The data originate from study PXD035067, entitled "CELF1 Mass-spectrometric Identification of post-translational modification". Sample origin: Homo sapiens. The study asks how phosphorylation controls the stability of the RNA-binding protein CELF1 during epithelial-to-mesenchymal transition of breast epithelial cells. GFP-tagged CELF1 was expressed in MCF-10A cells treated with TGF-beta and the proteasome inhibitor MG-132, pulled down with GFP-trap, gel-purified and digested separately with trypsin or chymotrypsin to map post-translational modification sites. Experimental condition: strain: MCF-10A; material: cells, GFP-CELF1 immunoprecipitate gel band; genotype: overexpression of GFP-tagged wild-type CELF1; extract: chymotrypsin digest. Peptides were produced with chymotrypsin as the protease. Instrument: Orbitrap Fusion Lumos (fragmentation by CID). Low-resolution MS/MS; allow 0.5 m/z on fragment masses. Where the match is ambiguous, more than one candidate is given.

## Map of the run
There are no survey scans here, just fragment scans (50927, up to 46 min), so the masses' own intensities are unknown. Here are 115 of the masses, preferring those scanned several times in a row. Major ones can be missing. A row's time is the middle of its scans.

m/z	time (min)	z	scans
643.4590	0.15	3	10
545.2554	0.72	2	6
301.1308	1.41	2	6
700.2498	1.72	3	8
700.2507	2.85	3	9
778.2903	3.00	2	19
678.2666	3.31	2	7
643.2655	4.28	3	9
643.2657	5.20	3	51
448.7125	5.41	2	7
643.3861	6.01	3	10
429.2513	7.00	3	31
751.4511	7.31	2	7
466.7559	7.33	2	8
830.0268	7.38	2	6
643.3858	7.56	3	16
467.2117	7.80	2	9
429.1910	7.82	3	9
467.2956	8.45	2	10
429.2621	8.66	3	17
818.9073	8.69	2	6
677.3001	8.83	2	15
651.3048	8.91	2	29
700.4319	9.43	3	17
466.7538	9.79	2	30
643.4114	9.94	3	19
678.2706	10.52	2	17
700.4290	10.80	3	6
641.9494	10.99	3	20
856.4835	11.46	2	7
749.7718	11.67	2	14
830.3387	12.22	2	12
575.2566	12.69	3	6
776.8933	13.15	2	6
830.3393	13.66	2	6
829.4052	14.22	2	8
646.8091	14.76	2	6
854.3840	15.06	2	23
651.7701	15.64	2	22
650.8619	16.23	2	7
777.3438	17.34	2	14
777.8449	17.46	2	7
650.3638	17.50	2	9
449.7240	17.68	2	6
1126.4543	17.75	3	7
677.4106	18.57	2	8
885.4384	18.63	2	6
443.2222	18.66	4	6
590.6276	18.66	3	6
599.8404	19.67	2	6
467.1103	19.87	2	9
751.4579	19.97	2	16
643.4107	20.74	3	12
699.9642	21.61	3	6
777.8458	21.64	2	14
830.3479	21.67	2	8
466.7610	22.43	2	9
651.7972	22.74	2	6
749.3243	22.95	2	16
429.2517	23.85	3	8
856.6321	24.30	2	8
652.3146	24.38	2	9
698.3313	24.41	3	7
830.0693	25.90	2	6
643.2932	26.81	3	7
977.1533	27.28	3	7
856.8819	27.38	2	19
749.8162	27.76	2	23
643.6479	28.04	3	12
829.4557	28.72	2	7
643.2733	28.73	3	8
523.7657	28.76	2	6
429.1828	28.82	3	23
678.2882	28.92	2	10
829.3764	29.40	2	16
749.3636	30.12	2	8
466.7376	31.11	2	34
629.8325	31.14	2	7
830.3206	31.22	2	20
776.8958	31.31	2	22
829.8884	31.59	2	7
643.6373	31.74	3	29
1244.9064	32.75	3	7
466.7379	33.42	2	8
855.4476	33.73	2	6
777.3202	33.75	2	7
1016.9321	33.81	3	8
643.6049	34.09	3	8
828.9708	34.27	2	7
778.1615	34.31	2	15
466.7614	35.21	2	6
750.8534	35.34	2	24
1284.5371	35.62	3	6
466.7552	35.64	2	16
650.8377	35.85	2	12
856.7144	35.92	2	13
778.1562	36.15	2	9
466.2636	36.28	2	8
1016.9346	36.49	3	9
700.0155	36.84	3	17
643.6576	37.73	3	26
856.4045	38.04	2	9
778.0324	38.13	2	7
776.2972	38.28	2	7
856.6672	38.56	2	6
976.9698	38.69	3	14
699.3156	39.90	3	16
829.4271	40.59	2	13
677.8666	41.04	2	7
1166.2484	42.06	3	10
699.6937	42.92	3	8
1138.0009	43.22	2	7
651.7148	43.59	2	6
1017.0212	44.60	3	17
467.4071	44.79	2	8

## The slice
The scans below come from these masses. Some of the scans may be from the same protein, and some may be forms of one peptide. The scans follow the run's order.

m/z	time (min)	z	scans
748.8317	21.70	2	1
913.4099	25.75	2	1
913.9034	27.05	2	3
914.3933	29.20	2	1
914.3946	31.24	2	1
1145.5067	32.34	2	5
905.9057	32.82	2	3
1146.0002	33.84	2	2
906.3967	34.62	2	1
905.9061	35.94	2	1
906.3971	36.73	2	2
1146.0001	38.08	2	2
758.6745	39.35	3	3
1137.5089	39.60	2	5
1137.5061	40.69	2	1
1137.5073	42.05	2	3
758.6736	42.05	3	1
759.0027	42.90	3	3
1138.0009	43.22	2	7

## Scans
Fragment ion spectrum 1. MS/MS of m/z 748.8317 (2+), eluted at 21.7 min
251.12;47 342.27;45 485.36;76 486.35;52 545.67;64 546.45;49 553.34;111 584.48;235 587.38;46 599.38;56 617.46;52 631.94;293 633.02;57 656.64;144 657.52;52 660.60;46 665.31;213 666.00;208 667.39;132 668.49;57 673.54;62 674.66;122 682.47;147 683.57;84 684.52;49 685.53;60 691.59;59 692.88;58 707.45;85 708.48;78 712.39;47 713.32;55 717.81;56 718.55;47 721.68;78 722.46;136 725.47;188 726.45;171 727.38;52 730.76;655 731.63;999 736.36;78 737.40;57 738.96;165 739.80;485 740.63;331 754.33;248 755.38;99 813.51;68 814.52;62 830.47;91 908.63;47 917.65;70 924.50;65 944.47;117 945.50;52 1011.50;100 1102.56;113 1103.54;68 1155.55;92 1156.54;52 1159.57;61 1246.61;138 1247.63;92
Rank 1: NGGLGSSGLSNGTGSTM
Conf.: 0.99
Protein: CUGBP Elav-like family member 1 (CELF1, Q92879)
Fragment annotation: 739.80: parent-H2O++ | 754.33: y8 | 725.47: b9-H2O | 1246.61: b15 | 667.39: y7 | 944.47: b11 | 1102.56: b13 | 553.34: y6 | 1011.50: y11 | 755.38: y8 M+1 | 1155.55: y13 | 1247.63: b15 M+1 | 830.47: b10 | 736.36: y8-H2O | 1103.54: b13 M+1 | 813.51: b10-NH3 | 924.50: y10 | 1159.57: b14 | 668.49: y7 M+1 | 945.50: b11 M+1 | 1156.54: y13 M+1 | 251.12: y2 | 342.27: b4

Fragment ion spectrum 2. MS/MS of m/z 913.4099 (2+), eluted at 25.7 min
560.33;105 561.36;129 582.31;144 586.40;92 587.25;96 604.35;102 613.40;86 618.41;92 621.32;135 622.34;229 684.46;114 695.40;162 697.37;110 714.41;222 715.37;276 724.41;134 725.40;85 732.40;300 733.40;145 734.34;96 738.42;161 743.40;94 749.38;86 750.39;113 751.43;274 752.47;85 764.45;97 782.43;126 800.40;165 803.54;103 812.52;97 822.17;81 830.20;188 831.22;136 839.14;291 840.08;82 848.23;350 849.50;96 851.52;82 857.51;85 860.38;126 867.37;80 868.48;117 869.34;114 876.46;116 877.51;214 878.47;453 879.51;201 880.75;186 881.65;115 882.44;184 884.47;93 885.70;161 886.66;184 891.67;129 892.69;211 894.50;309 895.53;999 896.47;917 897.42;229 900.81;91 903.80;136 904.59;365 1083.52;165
Rank 1: NGGLGSSGLSNGTGSTM[+15.9949]EAL
Conf.: 0.60
Protein: CUGBP Elav-like family member 1 (CELF1, Q92879), if the peptide is right
Fragment annotation: 904.59: parent-H2O++ | 715.37: a9 | 882.44: y9 | 1083.52: y11 | 724.41: y7 | 743.40: b9 | 613.40: b8-NH3

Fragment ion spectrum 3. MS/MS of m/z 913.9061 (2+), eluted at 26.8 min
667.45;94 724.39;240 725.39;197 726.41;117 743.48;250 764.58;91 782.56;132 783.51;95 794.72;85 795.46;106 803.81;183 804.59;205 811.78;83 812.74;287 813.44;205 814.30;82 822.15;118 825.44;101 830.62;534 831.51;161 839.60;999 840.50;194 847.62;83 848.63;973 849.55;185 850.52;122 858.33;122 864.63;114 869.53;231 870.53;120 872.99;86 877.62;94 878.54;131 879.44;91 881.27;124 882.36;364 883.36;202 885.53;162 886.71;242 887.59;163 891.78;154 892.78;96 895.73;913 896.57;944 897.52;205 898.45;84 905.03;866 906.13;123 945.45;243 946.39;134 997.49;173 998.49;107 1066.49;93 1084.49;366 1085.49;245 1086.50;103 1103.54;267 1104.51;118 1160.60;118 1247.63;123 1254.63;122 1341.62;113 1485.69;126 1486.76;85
Relative to scan 1, this peptide measures about 330.15 Da heavier. The peaks in common include scan 1's b10. Moved by the same mass: that scan's y7 to 997.49 (y10 here), y8 to 1084.49 (y11 here), y10 to 1254.63 (y13 here), y11 to 1341.62 (y14 here), y13 to 1485.69 (y16 here).
Rank 1: NGGLGSSGLSN[+0.9840]GTGSTM[+15.9949]EAL
Conf.: 0.98
Protein: CUGBP Elav-like family member 1 (CELF1, Q92879)
Fragment annotation: 905.03: parent-H2O++ | 830.62: b10 | 1084.49: y11 | 882.36: y9 | 1103.54: b13 | 743.48: b9 | 945.45: b11 | 724.39: y7 | 813.44: b10-NH3 | 883.36: y9 M+1 | 997.49: y10 | 831.51: b10 M+1 | 946.39: b11 M+1 | 1485.69: y16 | 1247.63: b15 | 1254.63: y13 | 1104.51: b13 M+1 | 1160.60: b14 | 1341.62: y14 | 998.49: y10 M+1 | 825.44: y8 | 667.45: y6 | 1066.49: y11-H2O | 1486.76: y16 M+1 | 814.30: b10-NH3 M+1

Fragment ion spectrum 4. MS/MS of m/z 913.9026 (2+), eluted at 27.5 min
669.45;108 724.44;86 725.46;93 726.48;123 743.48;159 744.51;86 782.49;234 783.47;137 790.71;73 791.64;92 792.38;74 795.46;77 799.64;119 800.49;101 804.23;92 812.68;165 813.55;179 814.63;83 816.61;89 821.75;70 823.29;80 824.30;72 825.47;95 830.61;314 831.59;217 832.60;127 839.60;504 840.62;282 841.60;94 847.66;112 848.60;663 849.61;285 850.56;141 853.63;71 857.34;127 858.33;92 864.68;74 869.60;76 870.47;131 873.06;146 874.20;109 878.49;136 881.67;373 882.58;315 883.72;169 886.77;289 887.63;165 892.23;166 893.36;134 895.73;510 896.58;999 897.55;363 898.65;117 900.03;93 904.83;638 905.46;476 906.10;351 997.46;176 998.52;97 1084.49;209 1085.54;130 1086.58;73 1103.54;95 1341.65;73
The same precursor as scan 3. Shared peaks include scan 3's b9, b10, b13, y7, y8, y10, y11 and y14.
Rank 1: NGGLGSSGLSN[+0.9840]GTGSTM[+15.9949]EAL
Conf.: 0.90
Protein: CUGBP Elav-like family member 1 (CELF1, Q92879)
Fragment annotation: 904.83: parent-H2O++ | 830.61: b10 | 831.59: b10 M+1 | 1084.49: y11 | 997.46: y10 | 743.48: b9 | 726.48: b9-NH3 | 998.52: y10 M+1 | 825.47: y8 | 1103.54: b13 | 725.46: b9-H2O | 724.44: y7 | 744.51: b9 M+1 | 1341.65: y14

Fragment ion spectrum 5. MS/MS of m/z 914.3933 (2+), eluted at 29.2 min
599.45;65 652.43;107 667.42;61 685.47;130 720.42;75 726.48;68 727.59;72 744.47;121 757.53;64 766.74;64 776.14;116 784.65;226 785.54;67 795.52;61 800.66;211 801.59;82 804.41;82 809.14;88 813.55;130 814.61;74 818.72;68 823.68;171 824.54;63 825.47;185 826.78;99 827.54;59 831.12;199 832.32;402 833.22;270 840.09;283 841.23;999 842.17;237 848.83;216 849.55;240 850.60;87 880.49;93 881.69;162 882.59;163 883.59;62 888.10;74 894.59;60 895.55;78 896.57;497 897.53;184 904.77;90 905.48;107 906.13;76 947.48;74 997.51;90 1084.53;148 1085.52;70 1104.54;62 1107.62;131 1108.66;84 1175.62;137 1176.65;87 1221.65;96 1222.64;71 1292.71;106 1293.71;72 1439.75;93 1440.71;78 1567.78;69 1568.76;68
Relative to scan 3, the neutral mass is about 0.97 Da heavier. Shared peaks include scan 3's y6, y8, y9, y10 and y11.
Rank 1: N[+0.9840]GGLGSSGLSN[+0.9840]GTGSTM[+15.9949]EAL
Conf.: 0.65
Protein: CUGBP Elav-like family member 1 (CELF1, Q92879), if the peptide is right
Fragment annotation: 825.47: y8 | 882.59: y9 | 1084.53: y11 | 813.55: b10-H2O | 744.47: b9 | 905.48: parent-H2O++ | 997.51: y10 | 814.61: b10-H2O M+1 | 1085.52: y11 M+1 | 726.48: b9-H2O | 883.59: y9 M+1 | 1104.54: b13 | 667.42: y6

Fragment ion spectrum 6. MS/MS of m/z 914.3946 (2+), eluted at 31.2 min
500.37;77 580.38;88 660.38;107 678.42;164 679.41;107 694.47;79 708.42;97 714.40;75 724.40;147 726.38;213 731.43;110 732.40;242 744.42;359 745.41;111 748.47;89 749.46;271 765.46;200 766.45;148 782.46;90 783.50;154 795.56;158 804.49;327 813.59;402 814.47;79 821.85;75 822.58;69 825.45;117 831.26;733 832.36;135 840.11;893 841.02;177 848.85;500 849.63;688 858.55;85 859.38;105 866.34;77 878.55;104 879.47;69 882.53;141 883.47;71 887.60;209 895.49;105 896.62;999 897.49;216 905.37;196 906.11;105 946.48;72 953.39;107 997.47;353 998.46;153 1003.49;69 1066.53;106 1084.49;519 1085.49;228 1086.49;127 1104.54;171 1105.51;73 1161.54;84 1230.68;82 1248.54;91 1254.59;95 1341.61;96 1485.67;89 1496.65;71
Against scan 3, the neutral mass is about 0.98 Da heavier. The peaks in common include scan 3's y7, y8, y9, y10, y11, y13, y14 and y16.
Rank 1: N[+0.9840]GGLGSSGLSN[+0.9840]GTGSTM[+15.9949]EAL
Conf.: 0.90
Protein: CUGBP Elav-like family member 1 (CELF1, Q92879)
Fragment annotation: 1084.49: y11 | 744.42: b9 | 997.47: y10 | 1085.49: y11 M+1 | 726.38: b9-H2O | 905.37: parent-H2O++ | 1104.54: b13 | 998.46: y10 M+1 | 724.40: y7 | 882.53: y9 | 825.45: y8 | 745.41: b9 M+1 | 1066.53: y11-H2O | 1341.61: y14 | 1254.59: y13 | 1248.54: b15 | 1485.67: y16 | 580.38: y5 | 1161.54: b14 | 1105.51: b13 M+1 | 946.48: b11 | 883.47: y9 M+1 | 1496.65: b17 | 1003.49: b12

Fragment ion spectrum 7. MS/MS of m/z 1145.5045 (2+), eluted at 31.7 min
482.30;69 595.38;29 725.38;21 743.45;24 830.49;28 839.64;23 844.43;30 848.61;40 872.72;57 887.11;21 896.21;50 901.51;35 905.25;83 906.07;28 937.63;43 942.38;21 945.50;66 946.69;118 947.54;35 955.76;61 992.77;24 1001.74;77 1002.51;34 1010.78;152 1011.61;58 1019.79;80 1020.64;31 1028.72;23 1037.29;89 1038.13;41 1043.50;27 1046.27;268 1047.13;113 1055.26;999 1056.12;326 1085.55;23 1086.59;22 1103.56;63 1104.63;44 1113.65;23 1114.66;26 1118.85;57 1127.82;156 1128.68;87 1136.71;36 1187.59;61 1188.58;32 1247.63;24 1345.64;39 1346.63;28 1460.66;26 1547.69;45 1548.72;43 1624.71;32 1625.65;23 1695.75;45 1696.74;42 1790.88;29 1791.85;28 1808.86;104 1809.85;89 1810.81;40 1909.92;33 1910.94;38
Relative to scan 3, this peptide measures about 463.20 Da heavier. Recurring here: that scan's b9, b10, b11, b13 and b15. Moved by the same mass: that scan's y7 to 1187.59 (y11 here), y9 to 1345.64 (y13 here), y10 to 1460.66 (y14 here), y11 to 1547.69 (y15 here).
Rank 1: NGGLGSSGLSN[+0.9840]GTGSTM[+15.9949]EALTQAY
Conf.: 0.90
Protein: CUGBP Elav-like family member 1 (CELF1, Q92879)
Fragment annotation: 1808.86: b20 | 1809.85: b20 M+1 | 482.30: y4 | 945.50: b11 | 1103.56: b13 | 1187.59: y11 | 1547.69: y15 | 1695.75: b19 | 1104.63: b13 M+1 | 1548.72: y15 M+1 | 1696.74: b19 M+1 | 1345.64: y13 | 1910.94: b21 M+1 | 1136.71: parent-H2O++ | 1002.51: b12 | 1909.92: b21 | 1188.58: y11 M+1 | 1624.71: b18 | 595.38: y5 | 1790.88: b20-H2O | 830.49: b10 | 1346.63: y13 M+1 | 1043.50: y9 | 1460.66: y14 | 743.45: b9 | 1247.63: b15 | 1625.65: b18 M+1 | 1085.55: b13-H2O | 942.38: y8 | 725.38: b9-H2O

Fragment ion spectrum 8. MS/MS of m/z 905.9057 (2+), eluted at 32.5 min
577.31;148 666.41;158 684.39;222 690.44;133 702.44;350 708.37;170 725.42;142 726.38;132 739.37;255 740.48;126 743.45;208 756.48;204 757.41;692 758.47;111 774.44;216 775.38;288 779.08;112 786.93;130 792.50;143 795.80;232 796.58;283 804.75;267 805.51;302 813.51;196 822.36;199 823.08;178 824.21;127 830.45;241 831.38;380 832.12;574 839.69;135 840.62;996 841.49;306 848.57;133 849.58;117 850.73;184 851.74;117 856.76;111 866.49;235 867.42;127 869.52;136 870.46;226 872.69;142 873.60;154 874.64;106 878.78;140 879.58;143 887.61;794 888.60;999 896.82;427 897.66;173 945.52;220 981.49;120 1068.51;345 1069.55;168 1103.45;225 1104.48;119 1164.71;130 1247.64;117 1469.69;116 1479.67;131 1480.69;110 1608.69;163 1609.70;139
Compared with scan 4, the neutral mass is about 15.99 Da lighter. Recurring here: scan 4's b9, b10 and b13. Shifted by that mass: scan 4's y7 to 708.37, y10 to 981.49, y11 to 1068.51.
Rank 1: NGGLGSSGLSN[+0.9840]GTGSTMEAL
Conf.: 0.90
Protein: CUGBP Elav-like family member 1 (CELF1, Q92879)
Fragment annotation: 896.82: parent-H2O++ | 1068.51: y11 | 830.45: b10 | 866.49: y9 | 1103.45: b13 | 945.52: b11 | 743.45: b9 | 813.51: b10-NH3 | 708.37: y7 | 1069.55: y11 M+1 | 1608.69: b18 | 725.42: b9-H2O | 1609.70: b18 M+1 | 1479.67: b17 | 867.42: y9 M+1 | 981.49: y10 | 1104.48: b13 M+1 | 1247.64: b15 | 1469.69: y16 | 1480.69: b17 M+1

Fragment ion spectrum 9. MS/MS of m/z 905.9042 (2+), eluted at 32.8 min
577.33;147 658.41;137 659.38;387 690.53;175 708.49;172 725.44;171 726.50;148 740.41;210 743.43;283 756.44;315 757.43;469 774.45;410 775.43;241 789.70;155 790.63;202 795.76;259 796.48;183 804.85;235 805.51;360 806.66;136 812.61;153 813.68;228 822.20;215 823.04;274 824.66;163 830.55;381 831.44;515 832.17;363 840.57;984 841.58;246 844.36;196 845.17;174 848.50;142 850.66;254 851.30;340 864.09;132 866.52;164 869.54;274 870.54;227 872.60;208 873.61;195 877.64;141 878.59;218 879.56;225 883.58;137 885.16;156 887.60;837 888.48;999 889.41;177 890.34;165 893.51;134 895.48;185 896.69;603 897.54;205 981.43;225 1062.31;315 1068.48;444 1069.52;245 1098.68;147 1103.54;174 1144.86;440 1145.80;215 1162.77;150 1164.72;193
The same precursor as scan 8 and at about the same time. Shared peaks include that scan's b9, b10, b13, y7, y9, y10 and y11.
Rank 1: NGGLGSSGLSN[+0.9840]GTGSTMEAL
Conf.: 0.60
Protein: CUGBP Elav-like family member 1 (CELF1, Q92879), if the peptide is right
Fragment annotation: 896.69: parent-H2O++ | 1068.48: y11 | 830.55: b10 | 743.43: b9 | 1069.52: y11 M+1 | 981.43: y10 | 1103.54: b13 | 708.49: y7 | 725.44: b9-H2O | 866.52: y9

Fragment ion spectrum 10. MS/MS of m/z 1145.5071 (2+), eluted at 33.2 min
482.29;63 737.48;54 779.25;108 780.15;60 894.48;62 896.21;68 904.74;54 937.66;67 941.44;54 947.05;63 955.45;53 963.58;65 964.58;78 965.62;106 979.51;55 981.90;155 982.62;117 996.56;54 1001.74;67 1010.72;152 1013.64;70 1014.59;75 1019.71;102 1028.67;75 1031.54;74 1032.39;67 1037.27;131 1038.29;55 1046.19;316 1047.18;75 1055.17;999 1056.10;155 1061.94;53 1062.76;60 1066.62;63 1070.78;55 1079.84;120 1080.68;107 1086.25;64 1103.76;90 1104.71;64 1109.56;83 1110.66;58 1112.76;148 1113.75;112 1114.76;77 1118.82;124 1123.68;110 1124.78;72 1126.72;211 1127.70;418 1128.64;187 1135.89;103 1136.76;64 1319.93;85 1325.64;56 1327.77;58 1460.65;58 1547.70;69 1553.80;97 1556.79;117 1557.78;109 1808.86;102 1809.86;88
The same precursor as scan 7. The peaks in common include scan 7's b20, y4, y14 and y15.
Rank 1: NGGLGSSGLSN[+0.9840]GTGSTM[+15.9949]EALTQAY
Conf.: 0.55
Protein: CUGBP Elav-like family member 1 (CELF1, Q92879), if the peptide is right
Fragment annotation: 1808.86: b20 | 1809.86: b20 M+1 | 1547.70: y15 | 482.29: y4 | 1460.65: y14 | 1327.77: y13-H2O

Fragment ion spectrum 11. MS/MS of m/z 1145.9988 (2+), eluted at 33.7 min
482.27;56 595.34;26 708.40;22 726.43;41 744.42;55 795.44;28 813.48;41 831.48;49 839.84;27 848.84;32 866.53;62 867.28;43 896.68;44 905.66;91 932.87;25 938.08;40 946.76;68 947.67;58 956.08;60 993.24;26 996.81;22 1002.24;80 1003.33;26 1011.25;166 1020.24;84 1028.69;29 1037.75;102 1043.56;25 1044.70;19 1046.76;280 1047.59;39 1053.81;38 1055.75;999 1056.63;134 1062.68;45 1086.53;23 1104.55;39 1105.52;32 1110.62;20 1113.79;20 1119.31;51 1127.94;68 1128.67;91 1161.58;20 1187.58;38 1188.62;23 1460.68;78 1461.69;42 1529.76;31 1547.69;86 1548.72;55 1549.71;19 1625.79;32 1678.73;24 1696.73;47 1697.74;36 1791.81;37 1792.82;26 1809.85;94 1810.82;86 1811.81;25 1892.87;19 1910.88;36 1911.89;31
Compared with scan 7, this peptide measures about 0.99 Da heavier. Shared peaks include that scan's y4, y5, y9, y11, y14 and y15.
Rank 1: N[+0.9840]GGLGSSGLSN[+0.9840]GTGSTM[+15.9949]EALTQAY
Conf.: 0.90
Protein: CUGBP Elav-like family member 1 (CELF1, Q92879)
Fragment annotation: 1809.85: b20 | 1810.82: b20 M+1 | 1547.69: y15 | 1460.68: y14 | 482.27: y4 | 744.42: b9 | 1548.72: y15 M+1 | 831.48: b10 | 1696.73: b19 | 1461.69: y14 M+1 | 813.48: b10-H2O | 726.43: b9-H2O | 1104.55: b13 | 1187.58: y11 | 1791.81: b20-H2O | 1910.88: b21 | 1697.74: b19 M+1 | 1105.52: b13 M+1 | 1625.79: b18 | 1529.76: y15-H2O | 1911.89: b21 M+1 | 795.44: y7 | 595.34: y5 | 1043.56: y9 | 1678.73: b19-H2O | 1188.62: y11 M+1 | 1086.53: b13-H2O | 1161.58: b14 | 1892.87: b21-H2O | 1044.70: y9 M+1

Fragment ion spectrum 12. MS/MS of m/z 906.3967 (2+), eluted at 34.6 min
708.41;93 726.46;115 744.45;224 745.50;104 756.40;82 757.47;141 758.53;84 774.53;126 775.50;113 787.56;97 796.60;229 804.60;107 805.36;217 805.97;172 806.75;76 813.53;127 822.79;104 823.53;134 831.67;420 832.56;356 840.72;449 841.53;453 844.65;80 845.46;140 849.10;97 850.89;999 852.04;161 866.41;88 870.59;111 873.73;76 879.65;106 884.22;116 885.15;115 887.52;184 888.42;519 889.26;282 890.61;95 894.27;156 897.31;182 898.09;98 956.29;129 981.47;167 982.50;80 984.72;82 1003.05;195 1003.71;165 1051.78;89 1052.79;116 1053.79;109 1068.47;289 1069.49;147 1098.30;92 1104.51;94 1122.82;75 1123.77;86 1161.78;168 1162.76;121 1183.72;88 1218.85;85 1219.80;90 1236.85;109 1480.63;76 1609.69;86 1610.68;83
Compared with scan 8, this peptide measures about 0.98 Da heavier. Shared peaks include that scan's y7, y9, y10 and y11.
Rank 1: N[+0.9840]GGLGSSGLSN[+0.9840]GTGSTMEAL
Conf.: 0.80
Protein: CUGBP Elav-like family member 1 (CELF1, Q92879), if the peptide is right
Fragment annotation: 831.67: b10 | 1068.47: y11 | 744.45: b9 | 1161.78: b14 | 981.47: y10 | 1003.71: b12 | 1069.49: y11 M+1 | 813.53: b10-H2O | 1162.76: b14 M+1 | 726.46: b9-H2O | 745.50: b9 M+1 | 1104.51: b13 | 708.41: y7 | 866.41: y9 | 1609.69: b18 | 1610.68: b18 M+1 | 982.50: y10 M+1 | 1480.63: b17

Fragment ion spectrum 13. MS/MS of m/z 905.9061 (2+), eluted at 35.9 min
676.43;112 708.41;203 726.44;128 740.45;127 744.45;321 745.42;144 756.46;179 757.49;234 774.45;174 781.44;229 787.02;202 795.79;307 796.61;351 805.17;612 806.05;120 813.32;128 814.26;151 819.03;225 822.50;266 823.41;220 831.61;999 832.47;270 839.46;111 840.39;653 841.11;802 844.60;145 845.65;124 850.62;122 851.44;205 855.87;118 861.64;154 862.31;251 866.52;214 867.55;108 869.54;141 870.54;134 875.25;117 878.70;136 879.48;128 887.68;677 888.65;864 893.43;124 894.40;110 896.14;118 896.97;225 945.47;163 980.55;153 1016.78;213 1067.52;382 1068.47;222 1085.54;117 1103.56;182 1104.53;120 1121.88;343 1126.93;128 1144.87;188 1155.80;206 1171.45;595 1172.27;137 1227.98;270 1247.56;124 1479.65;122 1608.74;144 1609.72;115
Same precursor as scan 8, but 3 min later. A modification may sit on another residue here, which would move the fragments between the two sites. The peaks in common include that scan's b11, b13, b15, b17, b18, y7 and y9.
Rank 1: N[+0.9840]GGLGSSGLSNGTGSTMEAL
Conf.: 0.75
Protein: CUGBP Elav-like family member 1 (CELF1, Q92879), if the peptide is right
Fragment annotation: 831.61: b10 | 1067.52: y11 | 744.45: b9 | 832.47: b10 M+1 | 896.97: parent-H2O++ | 1068.47: y11 M+1 | 866.52: y9 | 708.41: y7 | 1103.56: b13 | 945.47: b11 | 980.55: y10 | 1608.74: b18 | 745.42: b9 M+1 | 726.44: b9-H2O | 1247.56: b15 | 1479.65: b17 | 1104.53: b13 M+1 | 1085.54: b13-H2O | 1609.72: b18 M+1 | 867.55: y9 M+1

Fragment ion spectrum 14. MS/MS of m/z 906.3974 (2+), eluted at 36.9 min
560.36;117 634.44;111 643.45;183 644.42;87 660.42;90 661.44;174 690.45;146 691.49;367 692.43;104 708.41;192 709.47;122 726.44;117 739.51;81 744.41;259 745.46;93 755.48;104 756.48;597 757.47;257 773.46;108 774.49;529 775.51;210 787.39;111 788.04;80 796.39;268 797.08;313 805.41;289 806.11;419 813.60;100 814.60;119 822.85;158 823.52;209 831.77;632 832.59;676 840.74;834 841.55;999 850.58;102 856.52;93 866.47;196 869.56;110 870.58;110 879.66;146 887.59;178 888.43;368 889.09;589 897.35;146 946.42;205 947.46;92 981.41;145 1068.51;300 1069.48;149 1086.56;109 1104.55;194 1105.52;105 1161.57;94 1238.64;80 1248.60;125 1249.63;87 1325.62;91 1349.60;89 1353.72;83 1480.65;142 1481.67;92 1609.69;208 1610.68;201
Relative to scan 8, this peptide measures about 0.98 Da heavier. Shared peaks include scan 8's y7, y9, y10 and y11.
Rank 1: N[+0.9840]GGLGSSGLSN[+0.9840]GTGSTMEAL
Conf.: 0.90
Protein: CUGBP Elav-like family member 1 (CELF1, Q92879)
Fragment annotation: 1068.51: y11 | 744.41: b9 | 1609.69: b18 | 946.42: b11 | 1610.68: b18 M+1 | 866.47: y9 | 1104.55: b13 | 708.41: y7 | 1069.48: y11 M+1 | 897.35: parent-H2O++ | 981.41: y10 | 1480.65: b17 | 1248.60: b15 | 726.44: b9-H2O | 1086.56: b13-H2O | 1105.52: b13 M+1 | 1161.57: b14 | 745.46: b9 M+1 | 947.46: b11 M+1 | 1481.67: b17 M+1 | 1325.62: y14 | 1349.60: b16 | 1249.63: b15 M+1 | 1238.64: y13

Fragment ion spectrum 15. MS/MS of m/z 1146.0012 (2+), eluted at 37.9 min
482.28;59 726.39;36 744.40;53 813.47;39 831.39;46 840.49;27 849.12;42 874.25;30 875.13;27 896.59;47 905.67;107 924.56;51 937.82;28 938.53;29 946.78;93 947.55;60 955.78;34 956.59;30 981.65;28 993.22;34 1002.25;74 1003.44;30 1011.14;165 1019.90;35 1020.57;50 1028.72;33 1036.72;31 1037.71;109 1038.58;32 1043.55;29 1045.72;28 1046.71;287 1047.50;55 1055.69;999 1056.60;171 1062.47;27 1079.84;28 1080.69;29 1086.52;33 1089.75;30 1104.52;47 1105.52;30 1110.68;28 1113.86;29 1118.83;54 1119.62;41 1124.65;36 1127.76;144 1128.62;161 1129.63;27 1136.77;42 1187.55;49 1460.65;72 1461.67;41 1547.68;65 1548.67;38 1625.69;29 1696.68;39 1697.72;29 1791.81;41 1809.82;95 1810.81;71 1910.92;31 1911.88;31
Same precursor as scan 11, but 4 min later. Recurring here: that scan's b19, b20, b21, y4, y9, y11, y14 and y15.
Rank 1: N[+0.9840]GGLGSSGLSN[+0.9840]GTGSTM[+15.9949]EALTQAY
Conf.: 0.80
Protein: CUGBP Elav-like family member 1 (CELF1, Q92879), if the peptide is right
Fragment annotation: 1055.69: b23++ | 1809.82: b20 | 1460.65: y14 | 1810.81: b20 M+1 | 1547.68: y15 | 482.28: y4 | 744.40: b9 | 1187.55: y11 | 1104.52: b13 | 831.39: b10 | 1791.81: b20-H2O | 1461.67: y14 M+1 | 813.47: b10-H2O | 1696.68: b19 | 1548.67: y15 M+1 | 726.39: b9-H2O | 1086.52: b13-H2O | 1911.88: b21 M+1 | 1910.92: b21 | 1105.52: b13 M+1 | 1003.44: b12 | 1697.72: b19 M+1 | 1625.69: b18 | 1043.55: y9

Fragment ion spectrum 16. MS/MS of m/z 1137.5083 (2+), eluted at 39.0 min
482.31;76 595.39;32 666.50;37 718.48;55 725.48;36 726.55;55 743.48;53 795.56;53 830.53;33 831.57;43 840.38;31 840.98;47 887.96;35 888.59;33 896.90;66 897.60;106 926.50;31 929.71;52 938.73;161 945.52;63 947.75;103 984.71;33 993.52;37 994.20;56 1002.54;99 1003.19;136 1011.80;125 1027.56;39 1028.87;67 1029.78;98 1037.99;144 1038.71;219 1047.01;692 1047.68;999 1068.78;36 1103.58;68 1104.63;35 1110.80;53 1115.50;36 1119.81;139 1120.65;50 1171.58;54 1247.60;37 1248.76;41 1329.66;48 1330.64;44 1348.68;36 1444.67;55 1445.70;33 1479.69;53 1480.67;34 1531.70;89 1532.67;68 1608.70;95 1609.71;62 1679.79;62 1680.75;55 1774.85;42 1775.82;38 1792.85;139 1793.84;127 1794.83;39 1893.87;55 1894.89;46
Compared with scan 7, this peptide measures about 15.99 Da lighter. Recurring here: scan 7's b9, b10, b11, b12, b13, b15, y4 and y5. Shifted by that mass: scan 7's b18 to 1608.70, b19 to 1679.79, b20 to 1792.85, b21 to 1893.87, y8 to 926.50.
Rank 1: NGGLGSSGLSN[+0.9840]GTGSTMEALTQAY
Conf.: 0.98
Protein: CUGBP Elav-like family member 1 (CELF1, Q92879)
Fragment annotation: 1792.85: b20 | 1793.84: b20 M+1 | 1002.54: b12 | 1608.70: b18 | 1531.70: y15 | 482.31: y4 | 1532.67: y15 M+1 | 1103.58: b13 | 945.52: b11 | 1609.71: b18 M+1 | 1679.79: b19 | 1893.87: b21 | 1680.75: b19 M+1 | 1444.67: y14 | 726.55: b9-NH3 | 1171.58: y11 | 795.56: y7 | 743.48: b9 | 1479.69: b17 | 1329.66: y13 | 1894.89: b21 M+1 | 1774.85: b20-H2O | 1027.56: y9 | 1247.60: b15 | 666.50: y6 | 725.48: b9-H2O | 1348.68: b16 | 1104.63: b13 M+1 | 1480.67: b17 M+1 | 1445.70: y14 M+1 | 830.53: b10 | 595.39: y5 | 926.50: y8

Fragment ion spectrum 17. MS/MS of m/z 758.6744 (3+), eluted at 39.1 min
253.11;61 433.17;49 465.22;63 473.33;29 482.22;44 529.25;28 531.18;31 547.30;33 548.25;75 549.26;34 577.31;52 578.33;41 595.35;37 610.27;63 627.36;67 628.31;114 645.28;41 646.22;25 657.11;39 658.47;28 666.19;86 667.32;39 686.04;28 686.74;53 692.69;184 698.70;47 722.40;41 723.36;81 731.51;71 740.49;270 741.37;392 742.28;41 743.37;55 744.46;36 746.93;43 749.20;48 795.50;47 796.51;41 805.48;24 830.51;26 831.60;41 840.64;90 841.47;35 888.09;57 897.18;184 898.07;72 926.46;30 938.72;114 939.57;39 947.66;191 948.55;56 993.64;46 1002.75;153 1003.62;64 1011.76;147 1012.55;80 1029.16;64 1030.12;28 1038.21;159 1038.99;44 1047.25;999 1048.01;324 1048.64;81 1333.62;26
Same neutral mass as scan 16, at another charge and at about the same time. A modification may sit on another residue here, which would move the fragments between the two sites. Shared peaks include that scan's y4, y5, y7 and y8.
Rank 1: N[+0.9840]GGLGSSGLSNGTGSTMEALTQAY
Conf.: 0.50
Other candidates: NGGLGSSGLSN[+0.9840]GTGSTMEALTQAY - 0.35
Too few site-determining ions to place the modification firmly.
Protein: CUGBP Elav-like family member 1 (CELF1, Q92879)
Fragment annotation (first sequence): 1047.25: b23++ | 740.49: b17++ | 947.66: b21++ | 897.18: b20++ | 1038.21: b23-H2O++ | 1011.76: b22++ | 938.72: b21-H2O++ | 840.64: b19++ | 666.19: y6 or b16-H2O++ | 465.22: y4-NH3 | 253.11: y2 | 577.31: y5-H2O | 795.50: y7 | 482.22: y4 | 595.35: y5 | 926.46: y8

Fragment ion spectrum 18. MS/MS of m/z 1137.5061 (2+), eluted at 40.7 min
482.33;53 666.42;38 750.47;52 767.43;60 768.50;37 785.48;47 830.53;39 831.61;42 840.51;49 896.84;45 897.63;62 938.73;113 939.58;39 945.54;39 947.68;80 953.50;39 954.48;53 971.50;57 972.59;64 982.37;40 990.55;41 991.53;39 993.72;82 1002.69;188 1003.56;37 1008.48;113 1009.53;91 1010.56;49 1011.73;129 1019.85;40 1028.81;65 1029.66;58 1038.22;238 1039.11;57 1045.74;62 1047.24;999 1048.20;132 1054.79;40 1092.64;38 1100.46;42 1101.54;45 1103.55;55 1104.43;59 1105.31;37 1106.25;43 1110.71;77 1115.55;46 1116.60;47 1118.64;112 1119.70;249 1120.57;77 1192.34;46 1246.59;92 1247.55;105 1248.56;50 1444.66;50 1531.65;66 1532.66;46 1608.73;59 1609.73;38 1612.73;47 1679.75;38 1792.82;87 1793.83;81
Same precursor as scan 16, but 2 min later. Shared peaks include scan 16's b15, b18, b19, b20, y4, y6, y14 and y15.
Rank 1: NGGLGSSGLSN[+0.9840]GTGSTMEALTQAY
Conf.: 0.85
Protein: CUGBP Elav-like family member 1 (CELF1, Q92879)
Fragment annotation: 1002.69: b12 | 1247.55: b15 | 1792.82: b20 | 1793.83: b20 M+1 | 1531.65: y15 | 1608.73: b18 | 1103.55: b13 | 482.33: y4 | 1248.56: b15 M+1 | 1444.66: y14 | 1532.66: y15 M+1 | 945.54: b11 | 830.53: b10 | 666.42: y6 | 1679.75: b19 | 1609.73: b18 M+1 | 1003.56: b12 M+1

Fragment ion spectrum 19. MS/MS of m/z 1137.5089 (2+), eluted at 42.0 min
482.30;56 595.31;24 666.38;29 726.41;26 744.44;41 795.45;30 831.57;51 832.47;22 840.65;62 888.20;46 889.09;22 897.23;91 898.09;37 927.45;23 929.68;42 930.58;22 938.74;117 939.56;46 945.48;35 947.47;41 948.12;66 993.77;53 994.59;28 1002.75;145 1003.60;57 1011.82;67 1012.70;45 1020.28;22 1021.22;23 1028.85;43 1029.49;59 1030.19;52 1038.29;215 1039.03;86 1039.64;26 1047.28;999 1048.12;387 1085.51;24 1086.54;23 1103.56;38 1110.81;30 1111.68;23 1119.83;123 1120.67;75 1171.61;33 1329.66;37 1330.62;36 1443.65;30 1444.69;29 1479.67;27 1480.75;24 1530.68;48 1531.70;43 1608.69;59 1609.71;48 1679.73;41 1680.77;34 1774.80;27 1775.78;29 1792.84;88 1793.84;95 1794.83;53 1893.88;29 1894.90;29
The same precursor as scan 16, but 3 min later. A modification may sit on another residue here, which would move the fragments between the two sites. The peaks in common include that scan's b20, b21, y4, y5, y6, y7, y11 and y13.
Rank 1: N[+0.9840]GGLGSSGLSNGTGSTMEALTQAY
Conf.: 0.65
Protein: CUGBP Elav-like family member 1 (CELF1, Q92879), if the peptide is right
Fragment annotation: 1793.84: b20 M+1 | 1792.84: b20 | 1608.69: b18 | 482.30: y4 | 831.57: b10 | 1530.68: y15 | 1609.71: b18 M+1 | 1531.70: y15 M+1 | 1679.73: b19 | 744.44: b9 | 1103.56: b13 | 1329.66: y13 | 945.48: b11 | 1680.77: b19 M+1 | 1171.61: y11 | 1443.65: y14 | 795.45: y7 | 666.38: y6 | 1894.90: b21 M+1 | 1444.69: y14 M+1 | 1893.88: b21 | 1479.67: b17 | 1774.80: b20-H2O | 726.41: b9-H2O | 595.31: y5 | 1085.51: b13-H2O | 1480.75: b17 M+1 | 927.45: b11-H2O | 832.47: b10 M+1

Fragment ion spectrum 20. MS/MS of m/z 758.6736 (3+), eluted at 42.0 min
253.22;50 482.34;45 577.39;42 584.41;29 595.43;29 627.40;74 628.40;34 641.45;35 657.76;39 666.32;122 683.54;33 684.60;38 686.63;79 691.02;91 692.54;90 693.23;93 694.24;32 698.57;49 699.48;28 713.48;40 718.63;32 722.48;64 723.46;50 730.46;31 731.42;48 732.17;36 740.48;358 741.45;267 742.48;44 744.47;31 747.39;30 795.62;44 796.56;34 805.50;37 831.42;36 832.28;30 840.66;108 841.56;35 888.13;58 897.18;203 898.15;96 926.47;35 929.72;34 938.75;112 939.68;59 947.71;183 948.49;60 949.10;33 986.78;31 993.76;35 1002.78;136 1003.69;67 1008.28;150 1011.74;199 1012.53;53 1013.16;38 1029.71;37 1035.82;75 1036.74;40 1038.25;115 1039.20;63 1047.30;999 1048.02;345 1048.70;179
The same neutral mass as scan 16, in a different charge state, but 3 min later. A modification may sit on another residue here, which would move the fragments between the two sites. Shared peaks include scan 16's y4, y5, y6 and y8.
Rank 1: N[+0.9840]GGLGSSGLSNGTGSTMEALTQAY
Conf.: 0.80
Protein: CUGBP Elav-like family member 1 (CELF1, Q92879), if the peptide is right
Fragment annotation: 1047.30: b23++ | 740.48: b17++ | 897.18: b20++ | 1011.74: b22++ | 947.71: b21++ | 666.32: y6 | 1038.25: b23-H2O++ | 938.75: b21-H2O++ | 840.66: b19++ | 253.22: y2 | 482.34: y4 | 831.42: b10 | 926.47: y8 | 744.47: b9 | 595.43: y5

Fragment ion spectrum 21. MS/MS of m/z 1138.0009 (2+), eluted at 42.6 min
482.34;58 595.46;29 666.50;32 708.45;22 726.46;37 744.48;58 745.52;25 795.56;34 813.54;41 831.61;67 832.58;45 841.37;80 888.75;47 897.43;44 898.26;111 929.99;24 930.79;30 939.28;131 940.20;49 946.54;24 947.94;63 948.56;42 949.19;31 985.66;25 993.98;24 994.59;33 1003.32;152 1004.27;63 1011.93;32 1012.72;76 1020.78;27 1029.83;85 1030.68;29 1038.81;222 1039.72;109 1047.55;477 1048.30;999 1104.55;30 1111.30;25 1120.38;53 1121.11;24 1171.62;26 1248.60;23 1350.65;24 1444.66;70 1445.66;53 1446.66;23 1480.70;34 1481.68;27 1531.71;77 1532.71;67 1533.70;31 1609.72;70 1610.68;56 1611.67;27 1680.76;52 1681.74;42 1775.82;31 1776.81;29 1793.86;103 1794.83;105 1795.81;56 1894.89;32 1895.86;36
Against scan 16, this peptide measures about 0.99 Da heavier. Recurring here: scan 16's y4, y5, y6, y7, y11, y14 and y15.
Rank 1: N[+0.9840]GGLGSSGLSN[+0.9840]GTGSTMEALTQAY
Conf.: 0.75
Protein: CUGBP Elav-like family member 1 (CELF1, Q92879), if the peptide is right
Fragment annotation: 1003.32: b12 | 1794.83: b20 M+1 | 1793.86: b20 | 1531.71: y15 | 1444.66: y14 | 1609.72: b18 | 1532.71: y15 M+1 | 1004.27: b12 M+1 | 482.34: y4 | 744.48: b9 | 1610.68: b18 M+1 | 1445.66: y14 M+1 | 1680.76: b19 | 1681.74: b19 M+1 | 813.54: b10-H2O | 726.46: b9-H2O | 1895.86: b21 M+1 | 795.56: y7 | 1480.70: b17 | 1894.89: b21 | 666.50: y6 | 1775.82: b20-H2O | 1104.55: b13 | 595.46: y5 | 1481.68: b17 M+1 | 1171.62: y11 | 745.52: b9 M+1 | 946.54: b11 | 1248.60: b15

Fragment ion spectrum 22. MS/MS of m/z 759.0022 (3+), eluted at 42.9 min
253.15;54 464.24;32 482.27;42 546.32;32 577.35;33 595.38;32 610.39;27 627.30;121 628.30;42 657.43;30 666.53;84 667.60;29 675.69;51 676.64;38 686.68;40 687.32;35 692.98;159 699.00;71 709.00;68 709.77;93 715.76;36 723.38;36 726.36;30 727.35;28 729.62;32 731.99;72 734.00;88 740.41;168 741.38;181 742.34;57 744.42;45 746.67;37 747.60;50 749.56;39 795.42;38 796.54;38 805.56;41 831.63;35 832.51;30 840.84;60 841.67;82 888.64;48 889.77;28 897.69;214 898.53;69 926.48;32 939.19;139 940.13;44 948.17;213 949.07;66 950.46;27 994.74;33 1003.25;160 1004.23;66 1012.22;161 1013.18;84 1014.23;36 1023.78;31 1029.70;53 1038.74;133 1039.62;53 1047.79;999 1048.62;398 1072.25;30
Against scan 16, this peptide measures about 0.98 Da heavier. The peaks in common include scan 16's y4, y5, y7 and y8.
Rank 1: N[+0.9840]GGLGSSGLSN[+0.9840]GTGSTMEALTQAY
Conf.: 0.80
Protein: CUGBP Elav-like family member 1 (CELF1, Q92879), if the peptide is right
Fragment annotation: 1047.79: b23++ | 897.69: b20++ | 948.17: b21++ | 1012.22: b22++ | 1003.25: b12 or b22-H2O++ | 939.19: b21-H2O++ | 1038.74: b23-H2O++ | 666.53: y6 or b16-H2O++ | 253.15: y2 | 744.42: b9 | 482.27: y4 | 795.42: y7 | 595.38: y5 | 464.24: y4-H2O | 926.48: y8 | 726.36: b9-H2O

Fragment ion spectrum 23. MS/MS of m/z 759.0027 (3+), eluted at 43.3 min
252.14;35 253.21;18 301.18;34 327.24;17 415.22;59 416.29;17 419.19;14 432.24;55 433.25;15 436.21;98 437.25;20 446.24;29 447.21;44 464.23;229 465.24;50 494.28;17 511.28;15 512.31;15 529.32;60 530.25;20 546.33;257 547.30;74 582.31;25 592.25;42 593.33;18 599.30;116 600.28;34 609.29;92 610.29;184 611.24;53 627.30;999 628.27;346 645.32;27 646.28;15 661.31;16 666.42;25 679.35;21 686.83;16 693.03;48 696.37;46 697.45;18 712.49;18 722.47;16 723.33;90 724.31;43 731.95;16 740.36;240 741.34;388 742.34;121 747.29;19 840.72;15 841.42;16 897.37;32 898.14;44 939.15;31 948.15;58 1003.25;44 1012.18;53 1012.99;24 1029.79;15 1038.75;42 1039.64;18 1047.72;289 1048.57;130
Rank 1: N[+0.9840]GGLGSSGLSN[+0.9840]GTGSTMEALTQAY
Conf.: 0.50
Protein: CUGBP Elav-like family member 1 (CELF1, Q92879), if the peptide is right
Fragment annotation: 1047.72: b23++ | 546.33: a7 | 464.23: y4-H2O | 948.15: b21++ | 1012.18: b22++ | 897.37: b20++

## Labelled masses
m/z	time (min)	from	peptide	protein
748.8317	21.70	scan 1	NGGLGSSGLSNGTGSTM	CELF1
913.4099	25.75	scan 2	NGGLGSSGLSNGTGSTM[+15.9949]EAL (uncertain)	CELF1, if the peptide is right
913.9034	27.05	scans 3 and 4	NGGLGSSGLSN[+0.9840]GTGSTM[+15.9949]EAL	CELF1
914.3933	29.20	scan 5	N[+0.9840]GGLGSSGLSN[+0.9840]GTGSTM[+15.9949]EAL (uncertain)	CELF1, if the peptide is right
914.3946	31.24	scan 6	N[+0.9840]GGLGSSGLSN[+0.9840]GTGSTM[+15.9949]EAL	CELF1
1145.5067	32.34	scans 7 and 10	NGGLGSSGLSN[+0.9840]GTGSTM[+15.9949]EALTQAY	CELF1
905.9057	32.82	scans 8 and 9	NGGLGSSGLSN[+0.9840]GTGSTMEAL	CELF1
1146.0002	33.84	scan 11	N[+0.9840]GGLGSSGLSN[+0.9840]GTGSTM[+15.9949]EALTQAY	CELF1
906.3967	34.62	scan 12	N[+0.9840]GGLGSSGLSN[+0.9840]GTGSTMEAL (uncertain)	CELF1, if the peptide is right
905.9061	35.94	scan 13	N[+0.9840]GGLGSSGLSNGTGSTMEAL (uncertain)	CELF1, if the peptide is right
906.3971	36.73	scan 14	N[+0.9840]GGLGSSGLSN[+0.9840]GTGSTMEAL	CELF1
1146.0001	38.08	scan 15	N[+0.9840]GGLGSSGLSN[+0.9840]GTGSTM[+15.9949]EALTQAY (uncertain)	CELF1, if the peptide is right
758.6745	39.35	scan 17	N[+0.9840]GGLGSSGLSNGTGSTMEALTQAY (site uncertain)	CELF1
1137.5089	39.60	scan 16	NGGLGSSGLSN[+0.9840]GTGSTMEALTQAY	CELF1
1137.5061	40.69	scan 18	NGGLGSSGLSN[+0.9840]GTGSTMEALTQAY	CELF1
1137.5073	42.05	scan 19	N[+0.9840]GGLGSSGLSNGTGSTMEALTQAY (uncertain)	CELF1, if the peptide is right
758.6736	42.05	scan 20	N[+0.9840]GGLGSSGLSNGTGSTMEALTQAY (uncertain)	CELF1, if the peptide is right
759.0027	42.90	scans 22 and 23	N[+0.9840]GGLGSSGLSN[+0.9840]GTGSTMEALTQAY (uncertain)	CELF1, if the peptide is right
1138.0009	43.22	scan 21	N[+0.9840]GGLGSSGLSN[+0.9840]GTGSTMEALTQAY (uncertain)	CELF1, if the peptide is right

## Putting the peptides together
- Scans 1, 3, 4, 6, 7, 8, 11, 14, 16, 17 and 18: 3 peptides of CUGBP Elav-like family member 1 (CELF1, Q92879). These scans cover residues 340-363 of its 486 residues. Scans 2, 5, 9, 10, 12, 13, 15, 19, 20, 21, 22 and 23 may belong here too.